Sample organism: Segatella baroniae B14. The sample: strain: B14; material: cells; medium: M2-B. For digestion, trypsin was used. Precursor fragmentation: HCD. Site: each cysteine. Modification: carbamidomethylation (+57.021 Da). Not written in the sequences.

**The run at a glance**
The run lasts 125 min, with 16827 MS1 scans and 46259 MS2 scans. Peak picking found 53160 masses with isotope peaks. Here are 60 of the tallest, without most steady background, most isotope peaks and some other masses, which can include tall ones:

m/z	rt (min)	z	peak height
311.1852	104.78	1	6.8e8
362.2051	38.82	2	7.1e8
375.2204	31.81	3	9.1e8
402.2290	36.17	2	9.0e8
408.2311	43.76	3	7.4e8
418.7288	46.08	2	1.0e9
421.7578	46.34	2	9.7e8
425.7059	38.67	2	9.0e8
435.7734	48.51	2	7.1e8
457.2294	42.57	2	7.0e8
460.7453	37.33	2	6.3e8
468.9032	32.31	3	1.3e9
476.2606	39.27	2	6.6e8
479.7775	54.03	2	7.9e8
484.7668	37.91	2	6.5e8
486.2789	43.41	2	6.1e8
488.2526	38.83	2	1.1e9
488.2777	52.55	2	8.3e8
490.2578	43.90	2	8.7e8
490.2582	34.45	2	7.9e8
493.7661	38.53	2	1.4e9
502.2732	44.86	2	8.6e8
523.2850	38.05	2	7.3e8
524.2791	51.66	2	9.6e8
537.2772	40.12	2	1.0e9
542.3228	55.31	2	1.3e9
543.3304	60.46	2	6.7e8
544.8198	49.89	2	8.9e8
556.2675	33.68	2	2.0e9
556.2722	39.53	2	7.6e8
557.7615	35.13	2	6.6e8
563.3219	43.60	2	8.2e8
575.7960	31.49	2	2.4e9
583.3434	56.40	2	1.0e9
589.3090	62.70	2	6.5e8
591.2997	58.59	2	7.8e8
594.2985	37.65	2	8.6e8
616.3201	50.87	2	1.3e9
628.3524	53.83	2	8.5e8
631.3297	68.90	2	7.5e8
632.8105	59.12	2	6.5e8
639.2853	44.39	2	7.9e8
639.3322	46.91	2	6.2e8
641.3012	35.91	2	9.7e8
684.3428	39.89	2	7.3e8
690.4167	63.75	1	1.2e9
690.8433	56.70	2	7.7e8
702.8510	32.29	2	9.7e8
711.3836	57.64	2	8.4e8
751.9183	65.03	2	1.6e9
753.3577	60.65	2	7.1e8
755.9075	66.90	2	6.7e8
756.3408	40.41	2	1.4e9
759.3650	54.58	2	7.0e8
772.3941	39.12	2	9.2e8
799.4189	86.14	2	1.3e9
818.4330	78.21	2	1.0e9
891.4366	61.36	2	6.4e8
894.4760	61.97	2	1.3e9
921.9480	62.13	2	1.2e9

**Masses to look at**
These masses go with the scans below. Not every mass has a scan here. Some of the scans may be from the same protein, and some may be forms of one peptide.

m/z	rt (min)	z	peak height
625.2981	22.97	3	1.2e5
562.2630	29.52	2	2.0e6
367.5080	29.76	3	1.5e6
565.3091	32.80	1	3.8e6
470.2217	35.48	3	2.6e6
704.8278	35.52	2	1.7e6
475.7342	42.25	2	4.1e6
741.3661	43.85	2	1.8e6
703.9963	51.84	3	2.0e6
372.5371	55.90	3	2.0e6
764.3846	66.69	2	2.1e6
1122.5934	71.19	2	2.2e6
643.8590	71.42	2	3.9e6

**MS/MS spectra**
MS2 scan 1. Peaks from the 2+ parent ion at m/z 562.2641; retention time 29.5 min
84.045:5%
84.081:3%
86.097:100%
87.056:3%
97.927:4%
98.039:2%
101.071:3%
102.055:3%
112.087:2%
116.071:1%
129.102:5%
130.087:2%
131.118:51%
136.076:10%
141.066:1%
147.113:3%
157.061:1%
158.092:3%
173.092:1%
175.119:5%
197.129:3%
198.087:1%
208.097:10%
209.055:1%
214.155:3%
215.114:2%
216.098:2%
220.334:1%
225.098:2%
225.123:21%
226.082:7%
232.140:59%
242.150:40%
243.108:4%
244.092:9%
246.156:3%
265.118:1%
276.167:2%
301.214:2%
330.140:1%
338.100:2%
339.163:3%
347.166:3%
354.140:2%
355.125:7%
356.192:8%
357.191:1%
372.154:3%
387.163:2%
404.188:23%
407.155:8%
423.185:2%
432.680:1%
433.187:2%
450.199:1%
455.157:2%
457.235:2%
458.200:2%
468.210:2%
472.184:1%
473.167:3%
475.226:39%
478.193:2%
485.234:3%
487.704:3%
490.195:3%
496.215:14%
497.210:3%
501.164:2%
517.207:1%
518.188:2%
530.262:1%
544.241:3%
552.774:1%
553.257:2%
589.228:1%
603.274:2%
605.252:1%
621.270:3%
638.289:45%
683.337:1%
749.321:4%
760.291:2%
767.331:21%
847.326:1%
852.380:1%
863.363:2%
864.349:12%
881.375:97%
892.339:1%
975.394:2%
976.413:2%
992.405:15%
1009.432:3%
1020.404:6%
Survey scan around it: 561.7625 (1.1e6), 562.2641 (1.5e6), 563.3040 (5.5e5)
Identified fragments: 175.119 [y1]; 232.140 [y2]; 347.166 [y3]; 404.188 [y4]; 475.226 [y5]; 638.289 [y6]; 767.331 [y7]; 881.375 [y8]; 1009.432 [y9]; 242.150 [b2]; 356.192 [b3]; 485.234 [b4]; 158.092 [y1-NH3]; 215.114 [y2-NH3]; 330.140 [y3-NH3]; 387.163 [y4-NH3]; 458.200 [y5-NH3]; 749.321 [y7-H2O]; 863.363 [y8-H2O]; 864.349 [y8-NH3]; 432.680 [y8-NH3++]; 992.405 [y9-NH3]; 496.215 [y9-H2O++]; 225.123 [b2-NH3]; 339.163 [b3-NH3]; 468.210 [b4-NH3]; 214.155 [a2]; 216.098 [int. NE-CO]; 226.082 [int. NE-H2O]; 243.108 [int. QN]; 244.092 [int. NE]; 354.140 [int. QNE-H2O]; 372.154 [int. QNE]; 407.155 [int. NEY]; 478.193 [int. NEYA]; 84.045 [imm(E-H2O)]; 86.097 [imm(L/I)]; 87.056 [imm(N)]; 101.071 [imm(Q)]; 102.055 [imm(E)]; 112.087 [imm(R-NH3)]; 136.076 [imm(Y)]
Call: LQNEYAGDGR via the M+1 peak (secure)

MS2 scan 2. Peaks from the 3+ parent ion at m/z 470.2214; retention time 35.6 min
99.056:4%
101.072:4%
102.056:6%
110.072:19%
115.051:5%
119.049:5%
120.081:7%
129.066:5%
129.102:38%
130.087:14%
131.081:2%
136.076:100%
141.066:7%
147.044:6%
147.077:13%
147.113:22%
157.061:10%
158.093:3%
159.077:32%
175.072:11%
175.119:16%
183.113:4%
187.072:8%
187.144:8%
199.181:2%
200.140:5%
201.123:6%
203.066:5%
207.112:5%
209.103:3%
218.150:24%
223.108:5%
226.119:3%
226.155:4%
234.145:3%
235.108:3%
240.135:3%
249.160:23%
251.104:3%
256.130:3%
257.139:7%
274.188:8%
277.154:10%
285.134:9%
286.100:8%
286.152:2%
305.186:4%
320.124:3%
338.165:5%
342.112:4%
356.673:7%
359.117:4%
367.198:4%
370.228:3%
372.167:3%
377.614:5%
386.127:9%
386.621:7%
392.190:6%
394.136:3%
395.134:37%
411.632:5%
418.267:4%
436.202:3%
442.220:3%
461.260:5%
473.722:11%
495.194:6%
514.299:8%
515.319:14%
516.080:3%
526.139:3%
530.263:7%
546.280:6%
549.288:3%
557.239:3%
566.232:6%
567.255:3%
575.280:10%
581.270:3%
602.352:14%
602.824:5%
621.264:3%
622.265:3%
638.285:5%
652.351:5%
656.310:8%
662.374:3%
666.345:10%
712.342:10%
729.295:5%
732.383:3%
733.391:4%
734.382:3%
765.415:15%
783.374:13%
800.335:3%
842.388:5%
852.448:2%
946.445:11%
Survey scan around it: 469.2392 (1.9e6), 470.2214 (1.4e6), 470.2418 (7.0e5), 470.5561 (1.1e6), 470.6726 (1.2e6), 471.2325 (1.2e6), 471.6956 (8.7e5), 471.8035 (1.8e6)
Identified fragments: 147.113 [y1]; 218.150 [y2]; 575.280 [y5]; 712.342 [y6]; 356.673 [y6++]; 783.374 [y7]; 392.190 [y7++]; 946.445 [y8]; 473.722 [y8++]; 530.263 [y9++]; 187.072 [b2]; 129.102 [y1-H2O]; 130.087 [y1-NH3]; 200.140 [y2-H2O]; 201.123 [y2-NH3]; 159.077 [a2]; 372.167 [int. YAH]; 495.194 [int. HNQD]; 101.072 [imm(Q)]; 110.072 [imm(H)]; 136.076 [imm(Y)]
Call: DAYLYAHNQDAK (secure)

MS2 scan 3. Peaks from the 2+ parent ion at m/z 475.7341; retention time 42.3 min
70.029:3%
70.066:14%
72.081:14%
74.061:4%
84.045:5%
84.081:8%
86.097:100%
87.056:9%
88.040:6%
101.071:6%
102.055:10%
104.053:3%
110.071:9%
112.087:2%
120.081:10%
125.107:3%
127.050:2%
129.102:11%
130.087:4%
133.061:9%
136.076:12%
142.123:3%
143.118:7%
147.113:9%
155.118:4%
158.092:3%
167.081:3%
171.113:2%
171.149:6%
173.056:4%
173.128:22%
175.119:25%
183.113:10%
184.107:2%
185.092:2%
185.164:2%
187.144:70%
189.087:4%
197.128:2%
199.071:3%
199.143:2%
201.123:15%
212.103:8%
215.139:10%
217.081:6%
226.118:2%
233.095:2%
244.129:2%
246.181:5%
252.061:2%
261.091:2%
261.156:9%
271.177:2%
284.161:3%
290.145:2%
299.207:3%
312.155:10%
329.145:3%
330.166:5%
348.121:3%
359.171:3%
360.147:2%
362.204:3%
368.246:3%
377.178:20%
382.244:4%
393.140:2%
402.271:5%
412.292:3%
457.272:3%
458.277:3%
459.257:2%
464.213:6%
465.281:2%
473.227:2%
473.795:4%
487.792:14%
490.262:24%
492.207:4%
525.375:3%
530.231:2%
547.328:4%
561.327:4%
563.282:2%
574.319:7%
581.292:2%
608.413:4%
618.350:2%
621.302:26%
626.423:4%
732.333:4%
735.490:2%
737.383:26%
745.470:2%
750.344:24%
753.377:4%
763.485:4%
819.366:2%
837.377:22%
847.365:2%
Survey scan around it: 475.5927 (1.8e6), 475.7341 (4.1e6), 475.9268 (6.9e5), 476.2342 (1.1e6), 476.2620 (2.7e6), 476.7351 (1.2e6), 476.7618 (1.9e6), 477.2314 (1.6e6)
Identified fragments: 175.119 [y1]; 290.145 [y2]; 377.178 [y3]; 490.262 [y4]; 621.302 [y5]; 750.344 [y6]; 837.377 [y7]; 201.123 [b2]; 330.166 [b3]; 158.092 [y1-NH3]; 359.171 [y3-H2O]; 360.147 [y3-NH3]; 732.333 [y6-H2O]; 819.366 [y7-H2O]; 183.113 [b2-H2O]; 312.155 [b3-H2O]; 173.128 [a2]; 189.087 [int. SE-CO]; 199.071 [int. SE-H2O]; 217.081 [int. SE]; 233.095 [int. EM-CO]; 261.091 [int. EM]; 348.121 [int. SEM]; 84.045 [imm(E-H2O)]; 86.097 [imm(L/I)]; 88.040 [imm(D)]; 102.055 [imm(E)]; 104.053 [imm(M)]; 112.087 [imm(R-NH3)]
Call: LSEMLSDR (secure)

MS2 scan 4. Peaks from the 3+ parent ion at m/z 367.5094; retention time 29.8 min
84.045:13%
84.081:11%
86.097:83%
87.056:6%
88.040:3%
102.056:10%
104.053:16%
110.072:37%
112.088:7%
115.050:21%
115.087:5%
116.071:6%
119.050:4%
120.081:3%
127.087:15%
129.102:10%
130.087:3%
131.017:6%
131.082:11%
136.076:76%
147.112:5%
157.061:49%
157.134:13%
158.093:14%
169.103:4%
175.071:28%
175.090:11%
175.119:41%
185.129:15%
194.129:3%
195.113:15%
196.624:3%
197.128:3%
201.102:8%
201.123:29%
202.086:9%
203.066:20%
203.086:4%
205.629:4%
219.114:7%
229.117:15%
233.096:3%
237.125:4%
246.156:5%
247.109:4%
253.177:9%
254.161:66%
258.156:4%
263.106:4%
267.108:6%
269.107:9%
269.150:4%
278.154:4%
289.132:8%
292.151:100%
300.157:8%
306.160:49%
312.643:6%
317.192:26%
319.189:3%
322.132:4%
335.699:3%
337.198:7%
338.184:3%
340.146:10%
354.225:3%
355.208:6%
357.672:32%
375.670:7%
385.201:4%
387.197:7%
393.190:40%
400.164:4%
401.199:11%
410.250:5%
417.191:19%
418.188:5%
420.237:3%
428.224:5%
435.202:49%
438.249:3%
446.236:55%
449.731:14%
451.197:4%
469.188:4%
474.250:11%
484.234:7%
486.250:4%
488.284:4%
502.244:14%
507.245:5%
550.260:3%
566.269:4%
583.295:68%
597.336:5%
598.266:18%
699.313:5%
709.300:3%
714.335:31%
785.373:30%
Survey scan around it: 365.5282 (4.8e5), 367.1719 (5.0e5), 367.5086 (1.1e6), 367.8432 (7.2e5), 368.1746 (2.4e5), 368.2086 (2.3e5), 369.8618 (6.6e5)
Identified fragments: 175.119 [y1]; 246.156 [y2]; 317.192 [y3]; 446.236 [y4]; 583.295 [y5]; 292.151 [y5++]; 714.335 [y6]; 357.672 [y6++]; 785.373 [y7]; 393.190 [y7++]; 449.731 [y8++]; 300.157 [y8+++]; 507.245 [y9++]; 203.066 [b2]; 158.093 [y1-NH3]; 428.224 [y4-H2O]; 566.269 [y5-NH3]; 175.071 [a2]; 157.134 [int. IA-CO]; 175.090 [int. AM-CO]; 185.129 [int. IA]; 201.123 [int. DI-CO]; 203.086 [int. AM]; 229.117 [int. DI]; 267.108 [int. HE]; 269.107 [int. MH]; 340.146 [int. AMH]; 469.188 [int. AMHE]; 84.045 [imm(E-H2O)]; 86.097 [imm(L/I)]; 88.040 [imm(D)]; 102.056 [imm(E)]; 104.053 [imm(M)]; 110.072 [imm(H)]; 112.088 [imm(R-NH3)]
Call: SDIAMHEAAR (secure)

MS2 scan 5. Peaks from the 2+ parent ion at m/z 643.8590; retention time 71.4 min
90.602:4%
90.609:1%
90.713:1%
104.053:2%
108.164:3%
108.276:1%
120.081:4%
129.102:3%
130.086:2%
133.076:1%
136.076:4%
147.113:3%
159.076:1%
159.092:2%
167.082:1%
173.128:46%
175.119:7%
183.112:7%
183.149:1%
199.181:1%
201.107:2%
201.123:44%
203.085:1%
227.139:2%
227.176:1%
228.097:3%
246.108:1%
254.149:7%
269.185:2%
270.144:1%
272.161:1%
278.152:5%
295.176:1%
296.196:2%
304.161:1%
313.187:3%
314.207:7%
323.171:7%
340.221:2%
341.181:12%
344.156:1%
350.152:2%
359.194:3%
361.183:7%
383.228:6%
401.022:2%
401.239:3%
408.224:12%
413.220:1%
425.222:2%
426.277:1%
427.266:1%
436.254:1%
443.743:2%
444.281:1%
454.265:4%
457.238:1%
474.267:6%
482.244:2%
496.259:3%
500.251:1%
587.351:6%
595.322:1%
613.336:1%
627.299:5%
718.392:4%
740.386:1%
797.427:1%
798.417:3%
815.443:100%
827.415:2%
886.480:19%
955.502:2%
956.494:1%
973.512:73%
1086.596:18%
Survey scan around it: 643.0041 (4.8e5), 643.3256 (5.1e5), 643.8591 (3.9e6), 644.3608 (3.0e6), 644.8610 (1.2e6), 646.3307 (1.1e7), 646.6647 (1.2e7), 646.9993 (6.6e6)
Identified fragments: 175.119 [y1]; 304.161 [y2]; 361.183 [y3]; 474.267 [y4]; 587.351 [y5]; 718.392 [y6]; 815.443 [y7]; 408.224 [y7++]; 886.480 [y8]; 443.743 [y8++]; 973.512 [y9]; 1086.596 [y10]; 201.123 [b2]; 314.207 [b3]; 401.239 [b4]; 344.156 [y3-NH3]; 457.238 [y4-NH3]; 797.427 [y7-H2O]; 798.417 [y7-NH3]; 955.502 [y9-H2O]; 956.494 [y9-NH3]; 183.112 [b2-H2O]; 296.196 [b3-H2O]; 383.228 [b4-H2O]; 454.265 [b5-H2O]; 173.128 [a2]; 159.076 [int. SA]; 199.181 [int. LI-CO]; 227.176 [int. LI]; 254.149 [int. ISA-H2O]; 272.161 [int. ISA]; 413.220 [int. APML]; 104.053 [imm(M)]
Call: SLISAPMLIGER (secure)

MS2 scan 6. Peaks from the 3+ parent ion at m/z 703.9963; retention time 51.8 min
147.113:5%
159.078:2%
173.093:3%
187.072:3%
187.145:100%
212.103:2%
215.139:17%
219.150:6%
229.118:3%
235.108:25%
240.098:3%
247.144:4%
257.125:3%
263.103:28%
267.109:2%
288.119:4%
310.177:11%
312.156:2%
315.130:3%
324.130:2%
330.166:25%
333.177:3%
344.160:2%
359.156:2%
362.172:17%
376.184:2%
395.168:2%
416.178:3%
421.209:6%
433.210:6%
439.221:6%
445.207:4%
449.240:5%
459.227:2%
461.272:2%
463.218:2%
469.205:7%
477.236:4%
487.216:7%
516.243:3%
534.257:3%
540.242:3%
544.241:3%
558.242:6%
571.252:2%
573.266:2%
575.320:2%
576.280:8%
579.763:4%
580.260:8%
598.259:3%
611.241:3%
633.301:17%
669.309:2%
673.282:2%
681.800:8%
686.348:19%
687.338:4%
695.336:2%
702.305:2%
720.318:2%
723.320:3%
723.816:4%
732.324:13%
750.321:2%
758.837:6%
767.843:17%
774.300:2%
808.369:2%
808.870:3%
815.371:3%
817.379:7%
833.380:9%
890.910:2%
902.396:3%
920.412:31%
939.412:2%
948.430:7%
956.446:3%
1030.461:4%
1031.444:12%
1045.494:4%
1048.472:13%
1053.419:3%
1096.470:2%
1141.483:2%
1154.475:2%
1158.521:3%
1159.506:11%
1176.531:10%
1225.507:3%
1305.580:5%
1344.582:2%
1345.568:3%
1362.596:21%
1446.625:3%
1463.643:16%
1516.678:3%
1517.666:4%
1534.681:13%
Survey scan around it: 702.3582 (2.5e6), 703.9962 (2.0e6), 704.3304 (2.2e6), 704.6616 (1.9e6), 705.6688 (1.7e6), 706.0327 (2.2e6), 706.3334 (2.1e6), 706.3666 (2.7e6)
Identified fragments: 147.113 [y1]; 310.177 [y2]; 439.221 [y3]; 576.280 [y4]; 633.301 [y5]; 833.380 [y7]; 920.412 [y8]; 1048.472 [y9]; 1176.531 [y10]; 1305.580 [y11]; 1362.596 [y12]; 681.800 [y12++]; 1463.643 [y13]; 732.324 [y13++]; 767.843 [y14++]; 817.379 [y15++]; 890.910 [y16++]; 948.430 [y17++]; 215.139 [b2]; 330.166 [b3]; 477.236 [b4]; 421.209 [y3-H2O]; 344.160 [y6-NH3++]; 815.371 [y7-H2O]; 902.396 [y8-H2O]; 1030.461 [y9-H2O]; 1031.444 [y9-NH3]; 1158.521 [y10-H2O]; 1159.506 [y10-NH3]; 579.763 [y10-H2O++]; 580.260 [y10-NH3++]; 1344.582 [y12-H2O]; 1345.568 [y12-NH3]; 673.282 [y12-NH3++]; 1446.625 [y13-NH3]; 723.320 [y13-H2O++]; 723.816 [y13-NH3++]; 758.837 [y14-H2O++]; 808.369 [y15-H2O++]; 808.870 [y15-NH3++]; 939.412 [y17-H2O++]; 312.156 [b3-H2O]; 459.227 [b4-H2O]; 1045.494 [b10-NH3]; 1517.666 [b15-NH3]; 187.145 [a2]; 449.240 [a4]; 159.078 [int. TG]; 173.093 [int. AT]; 187.072 [int. GE]; 219.150 [int. FV-CO]; 229.118 [int. ID]; 235.108 [int. DF-CO]; 247.144 [int. FV]; 257.125 [int. QQ]; 263.103 [int. DF]; 267.109 [int. HE]; 288.119 [int. TGE]; 315.130 [int. GEQ]; 324.130 [int. GHE]; 359.156 [int. ATGE]; 362.172 [int. DFV]; 376.184 [int. IDF]; 395.168 [int. EAGH]; 416.178 [int. TGEQ]; 433.210 [int. DFVA]
Call: TIDFVATGEQQSEAGHEYK (secure)

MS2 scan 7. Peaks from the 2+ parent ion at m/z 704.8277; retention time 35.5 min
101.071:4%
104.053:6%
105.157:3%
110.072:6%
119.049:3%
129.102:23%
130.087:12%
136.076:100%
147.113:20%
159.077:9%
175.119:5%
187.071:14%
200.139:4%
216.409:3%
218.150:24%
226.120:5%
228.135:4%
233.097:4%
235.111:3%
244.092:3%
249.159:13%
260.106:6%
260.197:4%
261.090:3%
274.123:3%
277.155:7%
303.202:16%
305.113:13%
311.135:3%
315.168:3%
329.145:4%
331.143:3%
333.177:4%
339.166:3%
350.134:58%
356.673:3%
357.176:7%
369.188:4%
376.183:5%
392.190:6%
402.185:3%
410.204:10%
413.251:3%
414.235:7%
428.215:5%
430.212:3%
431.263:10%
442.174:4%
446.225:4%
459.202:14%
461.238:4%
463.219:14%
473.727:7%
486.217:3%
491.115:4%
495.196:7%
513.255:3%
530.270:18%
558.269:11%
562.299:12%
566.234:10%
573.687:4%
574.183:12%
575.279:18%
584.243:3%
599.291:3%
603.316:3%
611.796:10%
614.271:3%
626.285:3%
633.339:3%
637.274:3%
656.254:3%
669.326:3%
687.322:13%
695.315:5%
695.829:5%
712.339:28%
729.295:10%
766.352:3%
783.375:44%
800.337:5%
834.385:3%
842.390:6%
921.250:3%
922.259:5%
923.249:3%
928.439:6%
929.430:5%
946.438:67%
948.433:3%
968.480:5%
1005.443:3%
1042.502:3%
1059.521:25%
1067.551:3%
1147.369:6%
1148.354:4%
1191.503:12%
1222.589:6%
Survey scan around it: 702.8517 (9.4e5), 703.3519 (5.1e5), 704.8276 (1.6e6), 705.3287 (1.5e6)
The same neutral mass as scan 2, at another charge and at about the same time. Recurring here: that scan's y5, y6, y6++, y7, y7++, y8, y8++ and y9++.
Identified fragments: 147.113 [y1]; 218.150 [y2]; 333.177 [y3]; 461.238 [y4]; 575.279 [y5]; 712.339 [y6]; 356.673 [y6++]; 783.375 [y7]; 392.190 [y7++]; 946.438 [y8]; 473.727 [y8++]; 1059.521 [y9]; 530.270 [y9++]; 1222.589 [y10]; 611.796 [y10++]; 187.071 [b2]; 350.134 [b3]; 463.219 [b4]; 626.285 [b5]; 834.385 [b7]; 948.433 [b8]; 1191.503 [b10]; 129.102 [y1-H2O]; 130.087 [y1-NH3]; 200.139 [y2-H2O]; 315.168 [y3-H2O]; 695.315 [y6-NH3]; 766.352 [y7-NH3]; 928.439 [y8-H2O]; 1042.502 [y9-NH3]; 159.077 [a2]; 695.829 [precursor-H2O++]; 244.092 [int. QD]; 249.159 [int. YL-CO]; 277.155 [int. YL]; 495.196 [int. HNQD]; 101.071 [imm(Q)]; 110.072 [imm(H)]; 136.076 [imm(Y)]
Call: DAYLYAHNQDAK (secure)

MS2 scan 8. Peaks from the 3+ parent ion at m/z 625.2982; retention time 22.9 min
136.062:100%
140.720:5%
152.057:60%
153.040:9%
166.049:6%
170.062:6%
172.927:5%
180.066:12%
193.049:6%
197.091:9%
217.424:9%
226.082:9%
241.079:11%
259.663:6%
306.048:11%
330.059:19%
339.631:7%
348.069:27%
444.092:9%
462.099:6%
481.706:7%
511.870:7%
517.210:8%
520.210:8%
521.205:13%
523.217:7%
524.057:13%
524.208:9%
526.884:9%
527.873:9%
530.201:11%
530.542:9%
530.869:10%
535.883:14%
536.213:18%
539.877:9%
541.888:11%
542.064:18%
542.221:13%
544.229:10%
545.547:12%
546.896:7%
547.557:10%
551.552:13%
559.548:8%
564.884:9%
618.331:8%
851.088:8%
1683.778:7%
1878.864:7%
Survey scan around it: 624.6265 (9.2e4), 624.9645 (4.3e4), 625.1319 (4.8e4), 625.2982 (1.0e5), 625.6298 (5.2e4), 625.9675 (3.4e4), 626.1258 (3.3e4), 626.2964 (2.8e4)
Identified fragments: -
Call: no confident match

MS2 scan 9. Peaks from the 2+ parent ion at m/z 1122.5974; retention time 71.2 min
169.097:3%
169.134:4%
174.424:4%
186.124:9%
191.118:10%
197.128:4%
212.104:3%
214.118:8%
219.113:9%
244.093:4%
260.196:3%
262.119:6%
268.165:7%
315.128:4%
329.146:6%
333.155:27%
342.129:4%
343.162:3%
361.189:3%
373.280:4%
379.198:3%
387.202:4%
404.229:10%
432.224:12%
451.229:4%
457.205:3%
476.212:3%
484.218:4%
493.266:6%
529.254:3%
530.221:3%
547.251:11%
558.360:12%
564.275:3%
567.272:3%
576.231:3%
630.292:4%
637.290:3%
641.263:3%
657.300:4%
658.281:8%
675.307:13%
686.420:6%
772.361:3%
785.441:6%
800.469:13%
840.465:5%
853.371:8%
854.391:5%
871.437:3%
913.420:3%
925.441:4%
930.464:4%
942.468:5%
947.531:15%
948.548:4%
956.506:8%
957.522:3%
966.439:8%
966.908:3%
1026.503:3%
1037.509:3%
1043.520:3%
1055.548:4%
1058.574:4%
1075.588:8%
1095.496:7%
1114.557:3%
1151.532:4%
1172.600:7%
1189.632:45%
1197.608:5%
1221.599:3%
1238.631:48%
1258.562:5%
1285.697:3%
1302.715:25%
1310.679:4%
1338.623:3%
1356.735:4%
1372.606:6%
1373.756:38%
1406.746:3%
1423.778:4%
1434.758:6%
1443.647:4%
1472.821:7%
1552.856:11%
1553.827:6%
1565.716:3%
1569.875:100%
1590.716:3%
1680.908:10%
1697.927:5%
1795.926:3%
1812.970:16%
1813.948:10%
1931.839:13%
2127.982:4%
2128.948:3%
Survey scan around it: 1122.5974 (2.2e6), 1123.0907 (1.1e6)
Identified fragments: 260.196 [y2]; 373.280 [y3]; 558.360 [y5]; 686.420 [y6]; 800.469 [y7]; 947.531 [y8]; 1075.588 [y9]; 1189.632 [y10]; 1302.715 [y11]; 1373.756 [y12]; 1472.821 [y13]; 1569.875 [y14]; 785.441 [y14++]; 1697.927 [y15]; 1812.970 [y16]; 219.113 [b2]; 333.155 [b3]; 432.224 [b4]; 547.251 [b5]; 675.307 [b6]; 772.361 [b7]; 871.437 [b8]; 942.468 [b9]; 1055.548 [b10]; 1172.600 [y10-NH3]; 1285.697 [y11-NH3]; 1356.735 [y12-NH3]; 1552.856 [y14-NH3]; 1680.908 [y15-NH3]; 1795.926 [y16-NH3]; 530.221 [b5-NH3]; 657.300 [b6-H2O]; 658.281 [b6-NH3]; 925.441 [b9-NH3]; 191.118 [a2]; 404.229 [a4]; 169.134 [int. PV-CO]; 186.124 [int. NV-CO]; 197.128 [int. PV]; 214.118 [int. NV]; 244.093 [int. DQ]; 262.119 [int. FN]; 268.165 [int. PVA]; 329.146 [int. NVD]; 343.162 [int. VDQ]; 361.189 [int. FNV]; 457.205 [int. NVDQ]; 476.212 [int. FNVD]
Call: AFNVDQPVAINQFNQGQLIK (probable)

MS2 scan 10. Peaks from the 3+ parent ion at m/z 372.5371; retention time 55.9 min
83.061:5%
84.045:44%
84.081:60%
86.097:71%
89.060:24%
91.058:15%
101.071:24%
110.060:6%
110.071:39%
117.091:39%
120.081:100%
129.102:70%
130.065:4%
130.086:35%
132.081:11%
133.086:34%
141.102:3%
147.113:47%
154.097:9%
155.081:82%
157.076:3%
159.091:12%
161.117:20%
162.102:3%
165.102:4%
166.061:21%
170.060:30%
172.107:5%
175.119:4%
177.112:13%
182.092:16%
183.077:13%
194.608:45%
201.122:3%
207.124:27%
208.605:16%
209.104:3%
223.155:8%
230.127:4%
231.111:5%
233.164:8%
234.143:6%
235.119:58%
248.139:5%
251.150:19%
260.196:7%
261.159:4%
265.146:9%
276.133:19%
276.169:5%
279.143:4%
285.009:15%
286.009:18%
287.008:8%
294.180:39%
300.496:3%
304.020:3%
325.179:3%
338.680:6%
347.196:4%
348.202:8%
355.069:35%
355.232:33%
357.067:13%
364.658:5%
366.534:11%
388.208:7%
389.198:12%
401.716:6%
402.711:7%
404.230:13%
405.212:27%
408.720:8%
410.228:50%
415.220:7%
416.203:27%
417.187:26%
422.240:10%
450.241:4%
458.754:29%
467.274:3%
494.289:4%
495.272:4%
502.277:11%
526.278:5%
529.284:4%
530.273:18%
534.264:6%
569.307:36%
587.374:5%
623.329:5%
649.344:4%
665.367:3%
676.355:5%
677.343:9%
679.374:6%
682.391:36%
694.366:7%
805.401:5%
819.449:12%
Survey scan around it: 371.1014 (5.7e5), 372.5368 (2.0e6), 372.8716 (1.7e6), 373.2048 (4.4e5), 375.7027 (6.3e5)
Identified fragments: 147.113 [y1]; 294.180 [y2]; 422.240 [y3]; 569.307 [y4]; 682.391 [y5]; 819.449 [y6]; 410.228 [y6++]; 458.754 [y7++]; 694.366 [b6]; 129.102 [y1-H2O]; 130.086 [y1-NH3]; 276.169 [y2-H2O]; 404.230 [y3-H2O]; 405.212 [y3-NH3]; 665.367 [y5-NH3]; 401.716 [y6-NH3++]; 450.241 [y7-NH3++]; 182.092 [b2-H2O]; 183.077 [b2-NH3]; 279.143 [b3-H2O]; 416.203 [b4-H2O]; 417.187 [b4-NH3]; 208.605 [b4-H2O++]; 529.284 [b5-H2O]; 530.273 [b5-NH3]; 265.146 [b5-H2O++]; 676.355 [b6-H2O]; 677.343 [b6-NH3]; 338.680 [b6-H2O++]; 805.401 [b7-NH3]; 402.711 [b7-H2O++]; 101.071 [a1]; 172.107 [a2]; 366.534 [precursor-H2O+++]; 207.124 [int. PH-CO]; 223.155 [int. HL-CO]; 233.164 [int. LF-CO]; 235.119 [int. PH]; 248.139 [int. FQ-CO]; 251.150 [int. HL]; 261.159 [int. LF]; 276.133 [int. FQ]; 348.202 [int. PHL]; 495.272 [int. PHLF]; 526.278 [int. HLFQ]; 623.329 [int. PHLFQ]; 84.045 [imm(Q-NH3)]; 84.081 [imm(K-NH3)]; 86.097 [imm(L/I)]; 110.071 [imm(H)]; 120.081 [imm(F)]
Call: QAPHLFQFK (secure)

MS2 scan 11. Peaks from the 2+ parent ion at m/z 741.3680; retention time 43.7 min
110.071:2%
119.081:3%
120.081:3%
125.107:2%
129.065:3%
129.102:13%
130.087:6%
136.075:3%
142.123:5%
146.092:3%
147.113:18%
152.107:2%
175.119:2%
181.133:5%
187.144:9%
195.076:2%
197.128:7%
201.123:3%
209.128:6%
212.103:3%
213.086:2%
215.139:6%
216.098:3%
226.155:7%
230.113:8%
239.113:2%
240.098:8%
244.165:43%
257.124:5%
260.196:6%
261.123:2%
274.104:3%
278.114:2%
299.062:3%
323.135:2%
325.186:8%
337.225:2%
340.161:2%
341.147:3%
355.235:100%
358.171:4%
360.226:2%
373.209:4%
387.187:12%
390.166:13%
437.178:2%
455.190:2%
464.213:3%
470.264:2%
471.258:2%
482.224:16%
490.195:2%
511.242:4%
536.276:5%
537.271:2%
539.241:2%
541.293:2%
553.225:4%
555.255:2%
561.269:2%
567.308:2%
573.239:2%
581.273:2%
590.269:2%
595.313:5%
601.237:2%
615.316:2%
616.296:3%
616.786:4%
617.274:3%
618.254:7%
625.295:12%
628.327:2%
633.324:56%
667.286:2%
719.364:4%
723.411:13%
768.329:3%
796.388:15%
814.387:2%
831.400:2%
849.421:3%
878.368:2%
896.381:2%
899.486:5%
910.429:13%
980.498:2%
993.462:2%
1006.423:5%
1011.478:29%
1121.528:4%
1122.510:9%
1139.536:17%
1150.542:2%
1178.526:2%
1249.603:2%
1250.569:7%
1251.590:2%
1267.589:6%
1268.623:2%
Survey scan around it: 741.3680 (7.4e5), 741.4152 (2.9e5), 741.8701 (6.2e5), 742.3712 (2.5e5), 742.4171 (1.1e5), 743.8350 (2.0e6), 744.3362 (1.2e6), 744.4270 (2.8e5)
Identified fragments: 147.113 [y1]; 244.165 [y2]; 373.209 [y3]; 536.276 [y4]; 633.324 [y5]; 796.388 [y6]; 910.429 [y7]; 1011.478 [y8]; 1139.536 [y9]; 1267.589 [y10]; 215.139 [b2]; 471.258 [b4]; 129.102 [y1-H2O]; 130.087 [y1-NH3]; 226.155 [y2-H2O]; 615.316 [y5-H2O]; 616.296 [y5-NH3]; 993.462 [y8-H2O]; 1121.528 [y9-H2O]; 1122.510 [y9-NH3]; 561.269 [y9-H2O++]; 1250.569 [y10-NH3]; 625.295 [y10-H2O++]; 197.128 [b2-H2O]; 325.186 [b3-H2O]; 831.400 [b7-H2O]; 187.144 [a2]; 212.103 [int. TQ-H2O]; 216.098 [int. TN]; 230.113 [int. TQ]; 257.124 [int. QQ]; 261.123 [int. YP]; 278.114 [int. NY]; 340.161 [int. TQQ-H2O]; 358.171 [int. TQQ]; 390.166 [int. PYE]; 553.225 [int. YPYE]; 136.075 [imm(Y)]
Call: LTQQTNYPYEPK (secure)

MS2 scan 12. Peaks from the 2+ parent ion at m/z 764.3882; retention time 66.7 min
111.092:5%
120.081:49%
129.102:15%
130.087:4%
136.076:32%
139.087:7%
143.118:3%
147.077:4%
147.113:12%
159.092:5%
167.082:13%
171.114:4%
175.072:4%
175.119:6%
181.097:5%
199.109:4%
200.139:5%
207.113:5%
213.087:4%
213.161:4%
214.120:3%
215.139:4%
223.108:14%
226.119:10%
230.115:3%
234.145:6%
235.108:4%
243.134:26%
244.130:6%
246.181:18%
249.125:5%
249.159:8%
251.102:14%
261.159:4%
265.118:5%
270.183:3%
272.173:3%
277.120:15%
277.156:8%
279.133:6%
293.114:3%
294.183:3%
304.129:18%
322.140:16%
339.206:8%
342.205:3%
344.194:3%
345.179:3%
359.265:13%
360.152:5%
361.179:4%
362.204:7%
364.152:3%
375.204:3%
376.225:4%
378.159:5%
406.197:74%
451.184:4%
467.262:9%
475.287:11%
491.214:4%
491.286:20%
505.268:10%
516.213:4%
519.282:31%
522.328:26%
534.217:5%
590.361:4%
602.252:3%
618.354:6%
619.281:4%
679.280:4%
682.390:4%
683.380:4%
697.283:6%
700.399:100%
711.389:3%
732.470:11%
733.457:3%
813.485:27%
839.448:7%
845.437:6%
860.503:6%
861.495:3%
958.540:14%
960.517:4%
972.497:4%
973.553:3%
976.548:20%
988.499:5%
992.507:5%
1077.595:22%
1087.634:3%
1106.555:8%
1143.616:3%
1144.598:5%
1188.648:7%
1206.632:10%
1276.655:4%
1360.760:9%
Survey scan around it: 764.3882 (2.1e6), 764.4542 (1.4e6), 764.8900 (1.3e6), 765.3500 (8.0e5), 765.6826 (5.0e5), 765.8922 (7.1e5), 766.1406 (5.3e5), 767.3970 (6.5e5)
Identified fragments: 147.113 [y1]; 234.145 [y2]; 362.204 [y3]; 475.287 [y4]; 700.399 [y6]; 813.485 [y7]; 976.548 [y8]; 1077.595 [y9]; 1206.632 [y10]; 175.072 [b2]; 322.140 [b3]; 451.184 [b4]; 129.102 [y1-H2O]; 130.087 [y1-NH3]; 344.194 [y3-H2O]; 345.179 [y3-NH3]; 682.390 [y6-H2O]; 683.380 [y6-NH3]; 958.540 [y8-H2O]; 304.129 [b3-H2O]; 534.217 [b5-H2O]; 697.283 [b6-H2O]; 147.077 [a2]; 339.206 [int. LPQ]; 364.152 [int. SFE]; 467.262 [int. PQLQ]; 120.081 [imm(F)]; 136.076 [imm(Y)]
Call: SSFETYLPQLQSK (secure)

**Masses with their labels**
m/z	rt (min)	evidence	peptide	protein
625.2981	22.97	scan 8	unassigned	-
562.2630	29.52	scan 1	LQNEYAGDGR via the M+1 peak	Acetyl-CoA carboxylase, biotin carboxylase subunit (D8DV50)
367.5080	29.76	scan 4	SDIAMHEAAR	Acetyl-CoA carboxylase, biotin carboxylase subunit (D8DV50)
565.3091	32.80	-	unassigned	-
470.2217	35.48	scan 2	DAYLYAHNQDAK	Acetyl-CoA carboxylase, biotin carboxylase subunit (D8DV50)
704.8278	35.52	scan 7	DAYLYAHNQDAK	Acetyl-CoA carboxylase, biotin carboxylase subunit (D8DV50)
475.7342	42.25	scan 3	LSEMLSDR	Acetyl-CoA carboxylase, biotin carboxylase subunit (D8DV50)
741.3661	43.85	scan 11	LTQQTNYPYEPK	Acetyl-CoA carboxylase, biotin carboxylase subunit (D8DV50)
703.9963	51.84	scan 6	TIDFVATGEQQSEAGHEYK	Acetyl-CoA carboxylase, biotin carboxylase subunit (D8DV50)
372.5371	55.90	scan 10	QAPHLFQFK	Putative lipoprotein (D8DY81)
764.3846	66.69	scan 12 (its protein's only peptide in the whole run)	SSFETYLPQLQSK	aroQ (rests on one peptide)
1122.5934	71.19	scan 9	AFNVDQPVAINQFNQGQLIK	Putative lipoprotein (D8DY81)
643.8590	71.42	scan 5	SLISAPMLIGER	Acetyl-CoA carboxylase, biotin carboxylase subunit (D8DV50)

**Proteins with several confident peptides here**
- Scans 1, 2, 3, 4, 5, 6, 7 and 11: 7 peptides of Acetyl-CoA carboxylase, biotin carboxylase subunit (PBR_0213, D8DV50, Segatella baroniae). These scans cover residues 187-198, 354-361, 455-466, 576-585, 598-609, 673-682 and 689-707 of its 832 residues.
- Scans 9 and 10: 2 peptides of Putative lipoprotein (PBR_2121, D8DY81, Segatella baroniae). These scans cover residues 92-100 and 120-139 of its 266 residues.